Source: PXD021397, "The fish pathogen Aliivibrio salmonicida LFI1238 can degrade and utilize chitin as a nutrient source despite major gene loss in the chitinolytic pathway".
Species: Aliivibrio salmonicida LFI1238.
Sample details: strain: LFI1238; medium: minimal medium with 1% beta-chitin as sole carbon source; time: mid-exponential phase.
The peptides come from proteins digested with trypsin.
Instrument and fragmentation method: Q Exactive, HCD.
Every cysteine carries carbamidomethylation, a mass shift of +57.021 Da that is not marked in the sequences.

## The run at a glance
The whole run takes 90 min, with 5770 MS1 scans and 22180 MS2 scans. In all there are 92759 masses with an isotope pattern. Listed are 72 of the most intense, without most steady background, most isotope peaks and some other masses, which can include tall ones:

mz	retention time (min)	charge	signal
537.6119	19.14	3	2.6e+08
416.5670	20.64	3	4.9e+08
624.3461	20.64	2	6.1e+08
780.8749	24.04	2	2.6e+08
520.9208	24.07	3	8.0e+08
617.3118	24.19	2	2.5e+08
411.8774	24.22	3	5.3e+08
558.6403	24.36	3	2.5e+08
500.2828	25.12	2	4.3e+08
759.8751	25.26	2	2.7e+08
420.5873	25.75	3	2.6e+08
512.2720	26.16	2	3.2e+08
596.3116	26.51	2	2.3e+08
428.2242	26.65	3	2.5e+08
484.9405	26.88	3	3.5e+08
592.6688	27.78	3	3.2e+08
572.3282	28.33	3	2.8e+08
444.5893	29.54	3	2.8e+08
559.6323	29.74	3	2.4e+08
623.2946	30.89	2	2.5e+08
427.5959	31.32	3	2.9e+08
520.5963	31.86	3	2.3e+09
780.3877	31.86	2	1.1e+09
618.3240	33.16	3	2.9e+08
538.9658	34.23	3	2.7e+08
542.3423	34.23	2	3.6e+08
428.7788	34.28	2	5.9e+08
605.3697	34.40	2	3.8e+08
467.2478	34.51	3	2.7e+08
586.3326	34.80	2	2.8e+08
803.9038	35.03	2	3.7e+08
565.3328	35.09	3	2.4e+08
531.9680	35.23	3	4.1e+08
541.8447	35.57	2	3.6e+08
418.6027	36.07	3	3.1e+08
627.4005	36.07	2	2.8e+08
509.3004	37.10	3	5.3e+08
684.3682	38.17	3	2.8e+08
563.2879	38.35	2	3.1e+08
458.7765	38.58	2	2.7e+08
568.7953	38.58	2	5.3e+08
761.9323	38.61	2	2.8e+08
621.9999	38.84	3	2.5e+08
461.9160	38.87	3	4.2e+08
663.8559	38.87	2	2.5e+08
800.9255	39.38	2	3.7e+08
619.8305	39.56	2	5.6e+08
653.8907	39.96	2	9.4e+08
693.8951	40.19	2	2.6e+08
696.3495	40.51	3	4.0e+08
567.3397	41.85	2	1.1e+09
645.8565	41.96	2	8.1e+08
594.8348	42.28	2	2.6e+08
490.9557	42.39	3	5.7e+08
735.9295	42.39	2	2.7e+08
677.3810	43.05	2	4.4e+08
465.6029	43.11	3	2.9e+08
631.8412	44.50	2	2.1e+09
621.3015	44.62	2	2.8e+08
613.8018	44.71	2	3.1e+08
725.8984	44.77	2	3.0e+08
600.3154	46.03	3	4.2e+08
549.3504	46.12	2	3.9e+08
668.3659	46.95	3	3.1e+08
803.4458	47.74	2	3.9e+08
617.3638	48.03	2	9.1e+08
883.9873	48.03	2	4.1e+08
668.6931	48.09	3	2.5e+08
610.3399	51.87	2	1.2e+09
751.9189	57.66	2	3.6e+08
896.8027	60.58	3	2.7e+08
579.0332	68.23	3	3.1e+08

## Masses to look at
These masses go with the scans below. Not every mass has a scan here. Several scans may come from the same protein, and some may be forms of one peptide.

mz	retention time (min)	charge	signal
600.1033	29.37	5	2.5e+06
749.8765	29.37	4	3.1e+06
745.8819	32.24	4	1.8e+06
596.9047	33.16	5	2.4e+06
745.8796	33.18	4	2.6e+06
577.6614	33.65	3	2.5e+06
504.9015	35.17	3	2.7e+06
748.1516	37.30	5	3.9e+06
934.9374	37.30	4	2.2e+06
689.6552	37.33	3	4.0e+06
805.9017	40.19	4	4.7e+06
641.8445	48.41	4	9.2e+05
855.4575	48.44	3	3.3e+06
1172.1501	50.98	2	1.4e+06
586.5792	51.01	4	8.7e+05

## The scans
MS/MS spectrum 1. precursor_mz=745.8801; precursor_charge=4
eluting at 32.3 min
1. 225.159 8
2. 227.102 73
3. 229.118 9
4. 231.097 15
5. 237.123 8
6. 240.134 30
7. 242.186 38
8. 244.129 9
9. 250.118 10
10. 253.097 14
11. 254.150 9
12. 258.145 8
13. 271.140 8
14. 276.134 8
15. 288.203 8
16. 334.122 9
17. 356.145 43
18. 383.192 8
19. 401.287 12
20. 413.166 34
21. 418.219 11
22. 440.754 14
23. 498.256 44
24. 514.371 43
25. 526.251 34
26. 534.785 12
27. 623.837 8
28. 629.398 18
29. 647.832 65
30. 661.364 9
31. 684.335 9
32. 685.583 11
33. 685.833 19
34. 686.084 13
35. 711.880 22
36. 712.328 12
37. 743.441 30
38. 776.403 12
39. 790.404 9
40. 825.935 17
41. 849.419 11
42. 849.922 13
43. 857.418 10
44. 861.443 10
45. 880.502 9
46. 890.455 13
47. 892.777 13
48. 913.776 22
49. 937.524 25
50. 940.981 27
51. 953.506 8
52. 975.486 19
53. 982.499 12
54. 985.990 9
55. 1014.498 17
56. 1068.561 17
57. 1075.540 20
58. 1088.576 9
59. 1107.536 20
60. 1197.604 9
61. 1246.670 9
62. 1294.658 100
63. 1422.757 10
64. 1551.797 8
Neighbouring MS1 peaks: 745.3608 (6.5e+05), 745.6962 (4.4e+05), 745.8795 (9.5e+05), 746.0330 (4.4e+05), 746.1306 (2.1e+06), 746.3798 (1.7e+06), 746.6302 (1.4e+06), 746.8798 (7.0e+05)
Candidate peptides: {"LKPEEGIWM[Oxidation]TEVEKPEMGHNDILIR": 0.99}
From: L-threonine 3-dehydrogenase (tdh, B6ESA4)
Fragment assignments: 225.159 is b2-NH3, 227.102 is internal-PE, 229.118 is internal-EV, 231.097 is internal-TE, 240.134 is internal-EK-H2O, 242.186 is b2, 258.145 is internal-EK, 288.203 is y2, 334.122 is internal-WM[Oxidation], 356.145 is internal-PEE, 401.287 is y3, 413.166 is internal-PEEG, 440.754 is y7(2+), 514.371 is y4, 526.251 is internal-PEEGI, 534.785 is y9(2+), 629.398 is y5, 647.832 is y11(2+), 685.583 is y23(4+), 685.833 is y23(4+) M+1, 686.084 is y23(4+) M+2, 711.880 is y12(2+), 712.328 is internal-PEEGIW, 743.441 is y6, 776.403 is y13(2+), 825.935 is y14(2+), 880.502 is y7, 890.455 is y15(2+), 913.776 is y23(3+), 937.524 is y8, 940.981 is y16(2+), 953.506 is b8, 982.499 is y17-CH4SO(2+), 1014.498 is y17(2+), 1068.561 is y9, 1075.540 is y18-CH4SO(2+), 1107.536 is y18(2+), 1197.604 is y10, 1294.658 is y11, 1422.757 is y12, 1551.797 is y13

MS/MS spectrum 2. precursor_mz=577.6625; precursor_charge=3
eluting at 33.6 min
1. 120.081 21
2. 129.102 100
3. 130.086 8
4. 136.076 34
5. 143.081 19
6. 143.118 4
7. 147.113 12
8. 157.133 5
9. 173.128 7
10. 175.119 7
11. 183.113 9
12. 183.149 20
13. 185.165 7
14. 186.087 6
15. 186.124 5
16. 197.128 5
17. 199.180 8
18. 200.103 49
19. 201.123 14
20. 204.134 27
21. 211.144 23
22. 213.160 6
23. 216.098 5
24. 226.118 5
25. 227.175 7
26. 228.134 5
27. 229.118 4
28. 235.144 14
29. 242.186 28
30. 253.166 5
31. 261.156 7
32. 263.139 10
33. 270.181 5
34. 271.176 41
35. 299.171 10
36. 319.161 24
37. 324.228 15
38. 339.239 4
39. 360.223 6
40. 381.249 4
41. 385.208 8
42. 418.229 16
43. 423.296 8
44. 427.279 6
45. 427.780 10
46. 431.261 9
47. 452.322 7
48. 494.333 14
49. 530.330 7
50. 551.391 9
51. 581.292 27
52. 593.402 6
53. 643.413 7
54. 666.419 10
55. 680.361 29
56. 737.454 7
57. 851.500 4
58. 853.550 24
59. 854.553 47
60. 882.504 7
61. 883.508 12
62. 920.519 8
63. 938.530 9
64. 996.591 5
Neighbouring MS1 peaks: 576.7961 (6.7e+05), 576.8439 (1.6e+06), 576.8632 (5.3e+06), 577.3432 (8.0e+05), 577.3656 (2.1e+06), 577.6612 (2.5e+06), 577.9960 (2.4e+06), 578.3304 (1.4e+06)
Candidate peptides: {"KPILVDANSLVYVDGK": 0.99}
From: beta-lactamase (VSAL_I1214, B6EJN4)
Fragment assignments: 129.102 is y1-H2O, 130.086 is y1-NH3, 136.076 is Y immonium, 147.113 is y1, 186.124 is y2-H2O, 204.134 is y2, 319.161 is y3, 324.228 is internal-PIL, 339.239 is b3, 360.223 is b7-H2O(2+), 418.229 is y4, 423.296 is internal-PILV, 452.322 is b4, 551.391 is b5, 581.292 is y5, 666.419 is b6, 680.361 is y6, 737.454 is b7, 851.500 is b8, 920.519 is b9-H2O, 938.530 is b9

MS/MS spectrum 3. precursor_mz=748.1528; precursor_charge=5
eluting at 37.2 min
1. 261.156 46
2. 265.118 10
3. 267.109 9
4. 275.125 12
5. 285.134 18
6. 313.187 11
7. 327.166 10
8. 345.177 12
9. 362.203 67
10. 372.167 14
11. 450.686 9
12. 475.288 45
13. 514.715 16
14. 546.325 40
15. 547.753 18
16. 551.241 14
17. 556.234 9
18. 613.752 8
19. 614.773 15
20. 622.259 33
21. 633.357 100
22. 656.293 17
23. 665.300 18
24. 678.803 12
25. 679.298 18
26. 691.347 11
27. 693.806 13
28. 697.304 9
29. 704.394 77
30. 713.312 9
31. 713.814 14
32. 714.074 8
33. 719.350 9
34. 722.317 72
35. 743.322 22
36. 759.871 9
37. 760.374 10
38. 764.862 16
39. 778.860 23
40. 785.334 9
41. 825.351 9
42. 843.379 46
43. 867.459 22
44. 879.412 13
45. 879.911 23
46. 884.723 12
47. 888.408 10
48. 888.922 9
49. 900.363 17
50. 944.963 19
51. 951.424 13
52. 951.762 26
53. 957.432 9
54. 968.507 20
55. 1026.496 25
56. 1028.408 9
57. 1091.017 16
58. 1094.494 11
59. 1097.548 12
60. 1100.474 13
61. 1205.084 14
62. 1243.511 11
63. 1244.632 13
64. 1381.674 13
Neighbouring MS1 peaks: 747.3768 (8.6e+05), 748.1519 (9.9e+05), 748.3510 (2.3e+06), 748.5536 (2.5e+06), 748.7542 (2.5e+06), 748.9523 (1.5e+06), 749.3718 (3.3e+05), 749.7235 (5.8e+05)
Candidate peptides: {"TVFSHFHEDQTGGLEYLQEHHFETYASALTNK": 0.99}
From: beta-lactamase (VSAL_I1214, B6EJN4)
Fragment assignments: 261.156 is y2, 265.118 is internal-TY, 267.109 is internal-HE, 275.125 is internal-HH, 285.134 is internal-HF, 345.177 is y3-NH3, 362.203 is y3, 372.167 is internal-FSH, 475.288 is y4, 546.325 is y5, 614.773 is b10(2+), 633.357 is y6, 656.293 is b11-H2O(2+), 665.300 is b11(2+), 691.347 is y12(2+), 693.806 is b12(2+), 704.394 is y7, 713.312 is b13-H2O(2+), 713.814 is b13-H2O(2+) M+1, 719.350 is b6, 722.317 is b13(2+), 759.871 is y13(2+), 760.374 is y13(2+) M+1, 778.860 is b14(2+), 843.379 is b15(2+), 867.459 is y8, 879.412 is y15-H2O(2+), 879.911 is y15-NH3(2+), 944.963 is y16(2+), 957.432 is b24(3+), 968.507 is y9, 1026.496 is y17(2+), 1091.017 is y18(2+), 1097.548 is y10, 1100.474 is b9, 1381.674 is y12

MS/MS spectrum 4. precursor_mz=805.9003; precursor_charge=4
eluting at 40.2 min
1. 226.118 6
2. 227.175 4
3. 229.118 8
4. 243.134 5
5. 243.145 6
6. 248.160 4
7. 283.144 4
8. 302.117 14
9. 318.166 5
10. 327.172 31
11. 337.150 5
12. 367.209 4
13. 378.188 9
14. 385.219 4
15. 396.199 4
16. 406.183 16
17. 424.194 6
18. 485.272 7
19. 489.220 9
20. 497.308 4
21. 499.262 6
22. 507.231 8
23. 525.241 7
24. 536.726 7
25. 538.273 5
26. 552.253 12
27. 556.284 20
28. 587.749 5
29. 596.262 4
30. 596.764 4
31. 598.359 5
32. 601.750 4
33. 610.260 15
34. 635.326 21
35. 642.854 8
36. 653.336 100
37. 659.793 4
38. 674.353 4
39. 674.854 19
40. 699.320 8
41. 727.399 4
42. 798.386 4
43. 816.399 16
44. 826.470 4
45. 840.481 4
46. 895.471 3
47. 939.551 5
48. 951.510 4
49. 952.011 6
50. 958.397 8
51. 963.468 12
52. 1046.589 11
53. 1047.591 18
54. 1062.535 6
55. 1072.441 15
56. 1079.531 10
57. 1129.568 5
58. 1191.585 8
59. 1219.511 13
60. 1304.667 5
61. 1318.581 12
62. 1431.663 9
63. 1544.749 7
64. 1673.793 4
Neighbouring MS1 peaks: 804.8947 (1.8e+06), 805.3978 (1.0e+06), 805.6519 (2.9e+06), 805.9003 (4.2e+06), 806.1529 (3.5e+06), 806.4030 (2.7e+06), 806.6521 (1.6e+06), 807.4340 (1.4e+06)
Candidate peptides: {"ATNHQFSGDNFVLLENKIEVFYPGGGHTK at M+1": 0.90, "ATNHQFSGDNFVLLEN[Deamidated]KIEVFYPGGGHTK": 0.10}
Deamidation and a 13C precursor both add about 1 Da.
From: beta-lactamase (VSAL_I1214, B6EJN4)
Fragment assignments (best match): 227.175 is internal-LL, 229.118 is internal-EV, 243.134 is internal-LE, 243.145 is internal-NK, 248.160 is y2, 318.166 is y7-H2O(2+), 327.172 is y7(2+), 367.209 is y3-H2O, 385.219 is y3, 396.199 is a4, 406.183 is b4-H2O, 424.194 is b4, 485.272 is internal-LENK, 499.262 is y5, 507.231 is internal-PGGGHT, 536.726 is b10(2+), 538.273 is y6-H2O, 552.253 is b5, 556.284 is y6, 601.750 is b11-NH3(2+), 610.260 is b11(2+), 635.326 is y7-H2O, 653.336 is y7, 659.793 is b12(2+), 699.320 is b6, 798.386 is y8-H2O, 816.399 is y8, 951.510 is y17(2+), 952.011 is y17(2+) M+1, 958.397 is b9, 963.468 is y9, 1062.535 is y10, 1072.441 is b10, 1079.531 is b19(2+), 1191.585 is y11, 1219.511 is b11, 1304.667 is y12, 1318.581 is b12, 1431.663 is b13, 1544.749 is b14, 1673.793 is b15

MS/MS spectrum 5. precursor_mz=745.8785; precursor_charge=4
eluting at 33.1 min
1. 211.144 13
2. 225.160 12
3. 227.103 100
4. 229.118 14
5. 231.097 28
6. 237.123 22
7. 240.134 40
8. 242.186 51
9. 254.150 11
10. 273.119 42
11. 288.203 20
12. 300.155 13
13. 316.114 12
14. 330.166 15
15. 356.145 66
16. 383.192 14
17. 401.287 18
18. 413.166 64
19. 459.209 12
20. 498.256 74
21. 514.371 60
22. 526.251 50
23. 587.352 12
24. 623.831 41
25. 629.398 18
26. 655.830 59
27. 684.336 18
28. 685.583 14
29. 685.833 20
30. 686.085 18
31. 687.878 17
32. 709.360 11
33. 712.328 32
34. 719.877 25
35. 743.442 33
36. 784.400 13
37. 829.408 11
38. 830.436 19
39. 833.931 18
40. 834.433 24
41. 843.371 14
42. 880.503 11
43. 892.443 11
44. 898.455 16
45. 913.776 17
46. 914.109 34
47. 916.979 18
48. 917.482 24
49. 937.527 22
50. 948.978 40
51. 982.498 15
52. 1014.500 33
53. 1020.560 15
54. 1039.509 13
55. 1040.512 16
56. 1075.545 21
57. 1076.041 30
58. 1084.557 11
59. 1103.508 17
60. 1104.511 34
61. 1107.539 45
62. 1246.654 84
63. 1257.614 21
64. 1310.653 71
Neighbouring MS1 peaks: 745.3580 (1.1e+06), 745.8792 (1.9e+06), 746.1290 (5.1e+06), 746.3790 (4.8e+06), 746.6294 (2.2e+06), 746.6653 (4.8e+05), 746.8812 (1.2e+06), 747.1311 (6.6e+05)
The same precursor as scan 1. A modification may sit on another residue here, which would move the fragments between the two sites. Recurring here: scan 1's y5, y6, y7, y8, y17(2+), y18(2+), y23(3+) and y23(4+).
Candidate peptides: {"LKPEEGIWMTEVEKPEM[Oxidation]GHNDILIR": 0.99}
From: L-threonine 3-dehydrogenase (tdh, B6ESA4)
Fragment assignments: 225.160 is b2-NH3, 242.186 is b2, 288.203 is y2, 300.155 is internal-EGI, 316.114 is internal-EEG, 330.166 is internal-TEV, 356.145 is internal-PEE, 401.287 is y3, 413.166 is internal-PEEG, 459.209 is internal-TEVE, 514.371 is y4, 526.251 is internal-PEEGI, 623.831 is y11-CH4SO(2+), 629.398 is y5, 655.830 is y11(2+), 685.583 is y23(4+), 685.833 is y23(4+) M+1, 686.085 is y23(4+) M+2, 687.878 is y12-CH4SO(2+), 712.328 is internal-PEEGIW, 719.877 is y12(2+), 743.442 is y6, 784.400 is y13(2+), 833.931 is y14(2+), 834.433 is y14(2+) M+1, 880.503 is y7, 898.455 is y15(2+), 913.776 is y23(3+), 914.109 is y23(3+) M+1, 937.527 is y8, 948.978 is b16(2+), 982.498 is y17-CH4SO(2+), 1014.500 is y17(2+), 1020.560 is y9-CH4SO, 1075.545 is y18-CH4SO(2+), 1076.041 is y18-CH4SO(2+) M+1, 1084.557 is b9, 1107.539 is y18(2+), 1246.654 is y11-CH4SO, 1310.653 is y11

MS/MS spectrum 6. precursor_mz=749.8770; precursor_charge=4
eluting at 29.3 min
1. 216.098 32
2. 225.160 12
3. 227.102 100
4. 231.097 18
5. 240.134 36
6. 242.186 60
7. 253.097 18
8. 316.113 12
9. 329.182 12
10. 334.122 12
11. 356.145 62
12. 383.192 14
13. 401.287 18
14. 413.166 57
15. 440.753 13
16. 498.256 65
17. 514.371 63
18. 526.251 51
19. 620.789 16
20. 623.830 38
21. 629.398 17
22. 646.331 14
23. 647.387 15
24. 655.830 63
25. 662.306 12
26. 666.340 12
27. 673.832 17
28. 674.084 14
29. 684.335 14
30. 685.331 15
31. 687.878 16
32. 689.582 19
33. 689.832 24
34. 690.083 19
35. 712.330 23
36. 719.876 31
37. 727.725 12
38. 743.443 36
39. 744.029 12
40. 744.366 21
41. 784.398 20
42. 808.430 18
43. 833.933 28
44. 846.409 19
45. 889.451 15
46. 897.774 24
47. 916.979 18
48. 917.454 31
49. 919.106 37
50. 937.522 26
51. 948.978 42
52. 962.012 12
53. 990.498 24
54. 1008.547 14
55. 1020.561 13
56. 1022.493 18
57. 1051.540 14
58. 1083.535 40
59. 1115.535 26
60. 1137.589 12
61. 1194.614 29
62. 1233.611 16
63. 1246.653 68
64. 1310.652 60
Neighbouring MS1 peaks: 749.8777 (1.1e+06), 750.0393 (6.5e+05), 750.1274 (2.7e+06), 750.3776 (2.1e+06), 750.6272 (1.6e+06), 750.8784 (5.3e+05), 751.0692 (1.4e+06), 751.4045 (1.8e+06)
Against scan 1, this peptide measures about 15.99 Da heavier. Shared peaks include scan 1's b2, y3, y4, y5, y6, y7(2+) and y8. Moved by the same mass, divided by the ion's charge: scan 1's y11 to 1310.652, y11(2+) to 655.830, y12(2+) to 719.876, y13(2+) to 784.398, y14(2+) to 833.933.
Candidate peptides: {"LKPEEGIWM[Oxidation]TEVEKPEM[Oxidation]GHNDILIR": 0.99}
From: L-threonine 3-dehydrogenase (tdh, B6ESA4)
Fragment assignments: 225.160 is b2-NH3, 242.186 is b2, 316.113 is internal-EEG, 356.145 is internal-PEE, 401.287 is y3, 413.166 is internal-PEEG, 440.753 is y7(2+), 514.371 is y4, 526.251 is internal-PEEGI, 623.830 is y11-CH4SO(2+), 629.398 is y5, 655.830 is y11(2+), 687.878 is y12-CH4SO(2+), 689.582 is y23(4+), 689.832 is y23(4+) M+1, 690.083 is y23(4+) M+2, 712.330 is internal-PEEGIW, 719.876 is y12(2+), 743.443 is y6, 744.029 is y18(3+), 744.366 is y18(3+) M+1, 784.398 is y13(2+), 833.933 is y14(2+), 889.451 is y15-H2O(2+), 916.979 is y16-CH4SO(2+), 919.106 is y23(3+), 937.522 is y8, 948.978 is y16(2+), 990.498 is y17-CH4SO(2+), 1020.561 is y9-CH4SO, 1022.493 is y17(2+), 1083.535 is y18-CH4SO(2+), 1115.535 is y18(2+), 1137.589 is b10-CH4SO, 1246.653 is y11-CH4SO, 1310.652 is y11

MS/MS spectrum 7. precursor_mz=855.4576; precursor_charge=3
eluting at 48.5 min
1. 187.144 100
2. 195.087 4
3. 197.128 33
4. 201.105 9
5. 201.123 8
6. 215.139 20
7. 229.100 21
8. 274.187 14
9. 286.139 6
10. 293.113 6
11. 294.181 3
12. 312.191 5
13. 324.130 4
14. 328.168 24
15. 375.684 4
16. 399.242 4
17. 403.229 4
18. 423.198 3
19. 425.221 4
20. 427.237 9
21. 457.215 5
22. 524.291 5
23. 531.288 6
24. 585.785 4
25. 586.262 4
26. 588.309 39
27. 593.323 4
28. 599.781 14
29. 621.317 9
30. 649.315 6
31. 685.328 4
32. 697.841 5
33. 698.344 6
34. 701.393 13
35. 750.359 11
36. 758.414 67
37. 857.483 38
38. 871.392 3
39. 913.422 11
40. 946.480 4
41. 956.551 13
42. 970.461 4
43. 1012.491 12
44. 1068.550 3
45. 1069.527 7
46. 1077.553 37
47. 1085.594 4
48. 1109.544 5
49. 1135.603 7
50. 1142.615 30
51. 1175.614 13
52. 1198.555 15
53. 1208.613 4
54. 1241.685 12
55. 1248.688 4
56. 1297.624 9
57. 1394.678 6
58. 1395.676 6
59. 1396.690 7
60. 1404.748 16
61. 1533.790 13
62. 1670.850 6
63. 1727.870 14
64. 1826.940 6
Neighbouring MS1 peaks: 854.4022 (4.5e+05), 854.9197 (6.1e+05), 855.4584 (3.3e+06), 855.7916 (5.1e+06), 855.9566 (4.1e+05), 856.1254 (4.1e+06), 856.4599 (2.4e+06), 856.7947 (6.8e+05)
Candidate peptides: {"TIPVPMVVGHEYVGEVVGIGQEVR": 0.99}
From: L-threonine 3-dehydrogenase (tdh, B6ESA4)
Fragment assignments: 187.144 is a2, 195.087 is internal-GH, 197.128 is b2-H2O, 201.105 is internal-PM-CO, 215.139 is b2, 229.100 is internal-PM, 274.187 is y2, 286.139 is internal-VGE, 293.113 is internal-EY, 294.181 is b3-H2O, 312.191 is b3, 324.130 is internal-GHE, 328.168 is internal-VPM, 403.229 is y3, 423.198 is internal-VGHE, 425.221 is internal-PVPM, 427.237 is internal-VPMV, 524.291 is internal-PVPMV, 531.288 is y4, 588.309 is y5, 621.317 is internal-PMVVGH, 701.393 is y6, 758.414 is y7, 857.483 is y8, 956.551 is y9, 1077.553 is y20(2+), 1085.594 is y10, 1142.615 is y11, 1175.614 is y22(2+), 1241.685 is y12, 1404.748 is y13, 1533.790 is y14, 1670.850 is y15, 1727.870 is y16, 1826.940 is y17

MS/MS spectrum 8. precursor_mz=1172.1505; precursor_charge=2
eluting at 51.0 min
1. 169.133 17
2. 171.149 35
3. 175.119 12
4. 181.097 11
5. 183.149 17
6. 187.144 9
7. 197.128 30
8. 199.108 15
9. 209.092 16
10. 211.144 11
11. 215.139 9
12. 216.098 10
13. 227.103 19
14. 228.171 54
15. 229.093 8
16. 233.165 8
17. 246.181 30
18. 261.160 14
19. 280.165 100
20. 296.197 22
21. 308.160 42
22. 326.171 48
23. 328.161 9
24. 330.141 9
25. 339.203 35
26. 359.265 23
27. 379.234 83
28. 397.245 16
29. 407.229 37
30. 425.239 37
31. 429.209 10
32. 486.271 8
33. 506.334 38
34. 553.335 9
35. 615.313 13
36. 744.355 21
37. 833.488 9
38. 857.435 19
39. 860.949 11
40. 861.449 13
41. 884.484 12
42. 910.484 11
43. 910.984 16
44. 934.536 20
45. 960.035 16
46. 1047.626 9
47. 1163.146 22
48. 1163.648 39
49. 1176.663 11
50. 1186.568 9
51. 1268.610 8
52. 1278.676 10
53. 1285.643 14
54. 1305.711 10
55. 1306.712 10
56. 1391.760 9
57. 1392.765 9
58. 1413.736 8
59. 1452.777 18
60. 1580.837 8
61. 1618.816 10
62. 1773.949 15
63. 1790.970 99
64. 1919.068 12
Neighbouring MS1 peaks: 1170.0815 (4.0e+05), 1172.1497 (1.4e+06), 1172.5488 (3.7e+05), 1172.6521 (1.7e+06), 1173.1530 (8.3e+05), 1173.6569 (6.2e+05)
Candidate peptides: {"EPVVKPLQFEEITNNVFLVK": 0.99}
From: beta-lactamase (VSAL_I1214, B6EJN4)
Fragment assignments: 169.133 is internal-PV-CO, 183.149 is internal-PL-CO, 187.144 is internal-IT-CO, 197.128 is internal-PV, 199.108 is a2, 209.092 is b2-H2O, 211.144 is internal-PL, 215.139 is internal-IT, 216.098 is internal-TN, 227.103 is b2, 228.171 is y2-H2O, 229.093 is internal-NN, 233.165 is internal-FL-CO, 246.181 is y2, 261.160 is internal-FL, 296.197 is internal-PVV, 308.160 is b3-H2O, 326.171 is b3, 328.161 is internal-NNV, 330.141 is internal-TNN, 339.203 is internal-PLQ, 359.265 is y3, 397.245 is a4, 407.229 is b4-H2O, 425.239 is b4, 429.209 is internal-TNNV, 486.271 is internal-PLQF, 506.334 is y4, 553.335 is b5, 615.313 is internal-PLQFE, 744.355 is internal-PLQFEE, 833.488 is y7, 860.949 is b15-H2O(2+), 861.449 is b15-NH3(2+), 910.484 is b16-H2O(2+), 910.984 is b16-H2O(2+) M+1, 934.536 is y8, 960.035 is y16(2+), 1047.626 is y9, 1163.146 is parent-H2O(2+), 1163.648 is parent-NH3(2+), 1176.663 is y10, 1278.676 is b11-H2O, 1305.711 is y11, 1306.712 is y11 M+1, 1391.760 is b12-H2O, 1392.765 is b12-H2O M+1, 1452.777 is y12, 1580.837 is y13, 1773.949 is y15-NH3, 1790.970 is y15, 1919.068 is y16

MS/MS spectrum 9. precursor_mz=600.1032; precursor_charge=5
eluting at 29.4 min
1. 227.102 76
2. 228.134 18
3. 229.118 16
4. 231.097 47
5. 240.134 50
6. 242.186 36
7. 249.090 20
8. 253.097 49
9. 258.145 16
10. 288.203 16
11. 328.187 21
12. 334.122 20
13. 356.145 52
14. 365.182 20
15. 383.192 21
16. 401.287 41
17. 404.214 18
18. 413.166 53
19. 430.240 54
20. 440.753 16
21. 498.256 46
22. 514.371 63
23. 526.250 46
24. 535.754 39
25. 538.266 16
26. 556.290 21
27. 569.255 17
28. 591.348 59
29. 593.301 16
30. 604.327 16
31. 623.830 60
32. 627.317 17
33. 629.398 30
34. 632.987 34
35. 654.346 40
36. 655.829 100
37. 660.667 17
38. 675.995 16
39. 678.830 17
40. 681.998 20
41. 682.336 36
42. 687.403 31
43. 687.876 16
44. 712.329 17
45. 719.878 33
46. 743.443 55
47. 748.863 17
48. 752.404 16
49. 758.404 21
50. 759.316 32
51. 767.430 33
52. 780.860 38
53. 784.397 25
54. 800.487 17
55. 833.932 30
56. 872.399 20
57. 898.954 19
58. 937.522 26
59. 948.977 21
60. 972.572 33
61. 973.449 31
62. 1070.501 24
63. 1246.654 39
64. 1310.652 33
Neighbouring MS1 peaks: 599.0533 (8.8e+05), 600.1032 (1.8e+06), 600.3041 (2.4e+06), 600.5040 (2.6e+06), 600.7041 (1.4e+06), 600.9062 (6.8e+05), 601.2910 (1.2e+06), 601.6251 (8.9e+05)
The same neutral mass as scan 6, at another charge and at about the same time. The peaks in common include scan 6's y7(2+), y8, y11, y11(2+), y12(2+), y13(2+), y14(2+) and y16(2+).
Candidate peptides: {"LKPEEGIWM[Oxidation]TEVEKPEM[Oxidation]GHNDILIR": 0.99}
From: L-threonine 3-dehydrogenase (tdh, B6ESA4)
Fragment assignments: 242.186 is b2, 288.203 is y2, 356.145 is internal-PEE, 401.287 is y3, 413.166 is internal-PEEG, 440.753 is y7(2+), 514.371 is y4, 526.250 is internal-PEEGI, 556.290 is y14(3+), 623.830 is y11-CH4SO(2+), 629.398 is y5, 632.987 is y16(3+), 654.346 is b6, 655.829 is y11(2+), 681.998 is y17(3+), 682.336 is y17(3+) M+1, 687.876 is y12-CH4SO(2+), 712.329 is internal-PEEGIW, 719.878 is y12(2+), 743.443 is y6, 752.404 is y13-CH4SO(2+), 767.430 is b7, 784.397 is y13(2+), 833.932 is y14(2+), 937.522 is y8, 948.977 is y16(2+), 1246.654 is y11-CH4SO, 1310.652 is y11

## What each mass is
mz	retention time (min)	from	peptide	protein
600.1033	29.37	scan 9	LKPEEGIWM[Oxidation]TEVEKPEM[Oxidation]GHNDILIR	tdh
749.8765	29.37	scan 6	LKPEEGIWM[Oxidation]TEVEKPEM[Oxidation]GHNDILIR	tdh
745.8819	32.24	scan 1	LKPEEGIWM[Oxidation]TEVEKPEMGHNDILIR	tdh
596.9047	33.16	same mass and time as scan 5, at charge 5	LKPEEGIWMTEVEKPEM[Oxidation]GHNDILIR	tdh
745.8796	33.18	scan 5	LKPEEGIWMTEVEKPEM[Oxidation]GHNDILIR	tdh
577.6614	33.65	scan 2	KPILVDANSLVYVDGK	beta-lactamase (B6EJN4)
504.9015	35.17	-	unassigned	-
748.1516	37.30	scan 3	TVFSHFHEDQTGGLEYLQEHHFETYASALTNK	beta-lactamase (B6EJN4)
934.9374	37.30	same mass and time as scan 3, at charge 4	TVFSHFHEDQTGGLEYLQEHHFETYASALTNK	beta-lactamase (B6EJN4)
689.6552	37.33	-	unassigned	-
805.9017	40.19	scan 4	ATNHQFSGDNFVLLENKIEVFYPGGGHTK at M+1	beta-lactamase (B6EJN4)
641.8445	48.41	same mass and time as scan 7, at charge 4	TIPVPMVVGHEYVGEVVGIGQEVR	tdh
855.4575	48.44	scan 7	TIPVPMVVGHEYVGEVVGIGQEVR	tdh
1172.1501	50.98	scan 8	EPVVKPLQFEEITNNVFLVK	beta-lactamase (B6EJN4)
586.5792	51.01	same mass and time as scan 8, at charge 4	EPVVKPLQFEEITNNVFLVK	beta-lactamase (B6EJN4)

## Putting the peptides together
- Scans 1, 5, 6, 7 and 9: 2 peptides of L-threonine 3-dehydrogenase (tdh, B6ESA4). These scans cover residues 9-33 and 56-79 of its 343 residues.
- Scans 2, 3, 4 and 8: 4 peptides of beta-lactamase (VSAL_I1214, B6EJN4). These scans cover residues 23-42, 55-70, 101-132 and 141-169 of its 248 residues.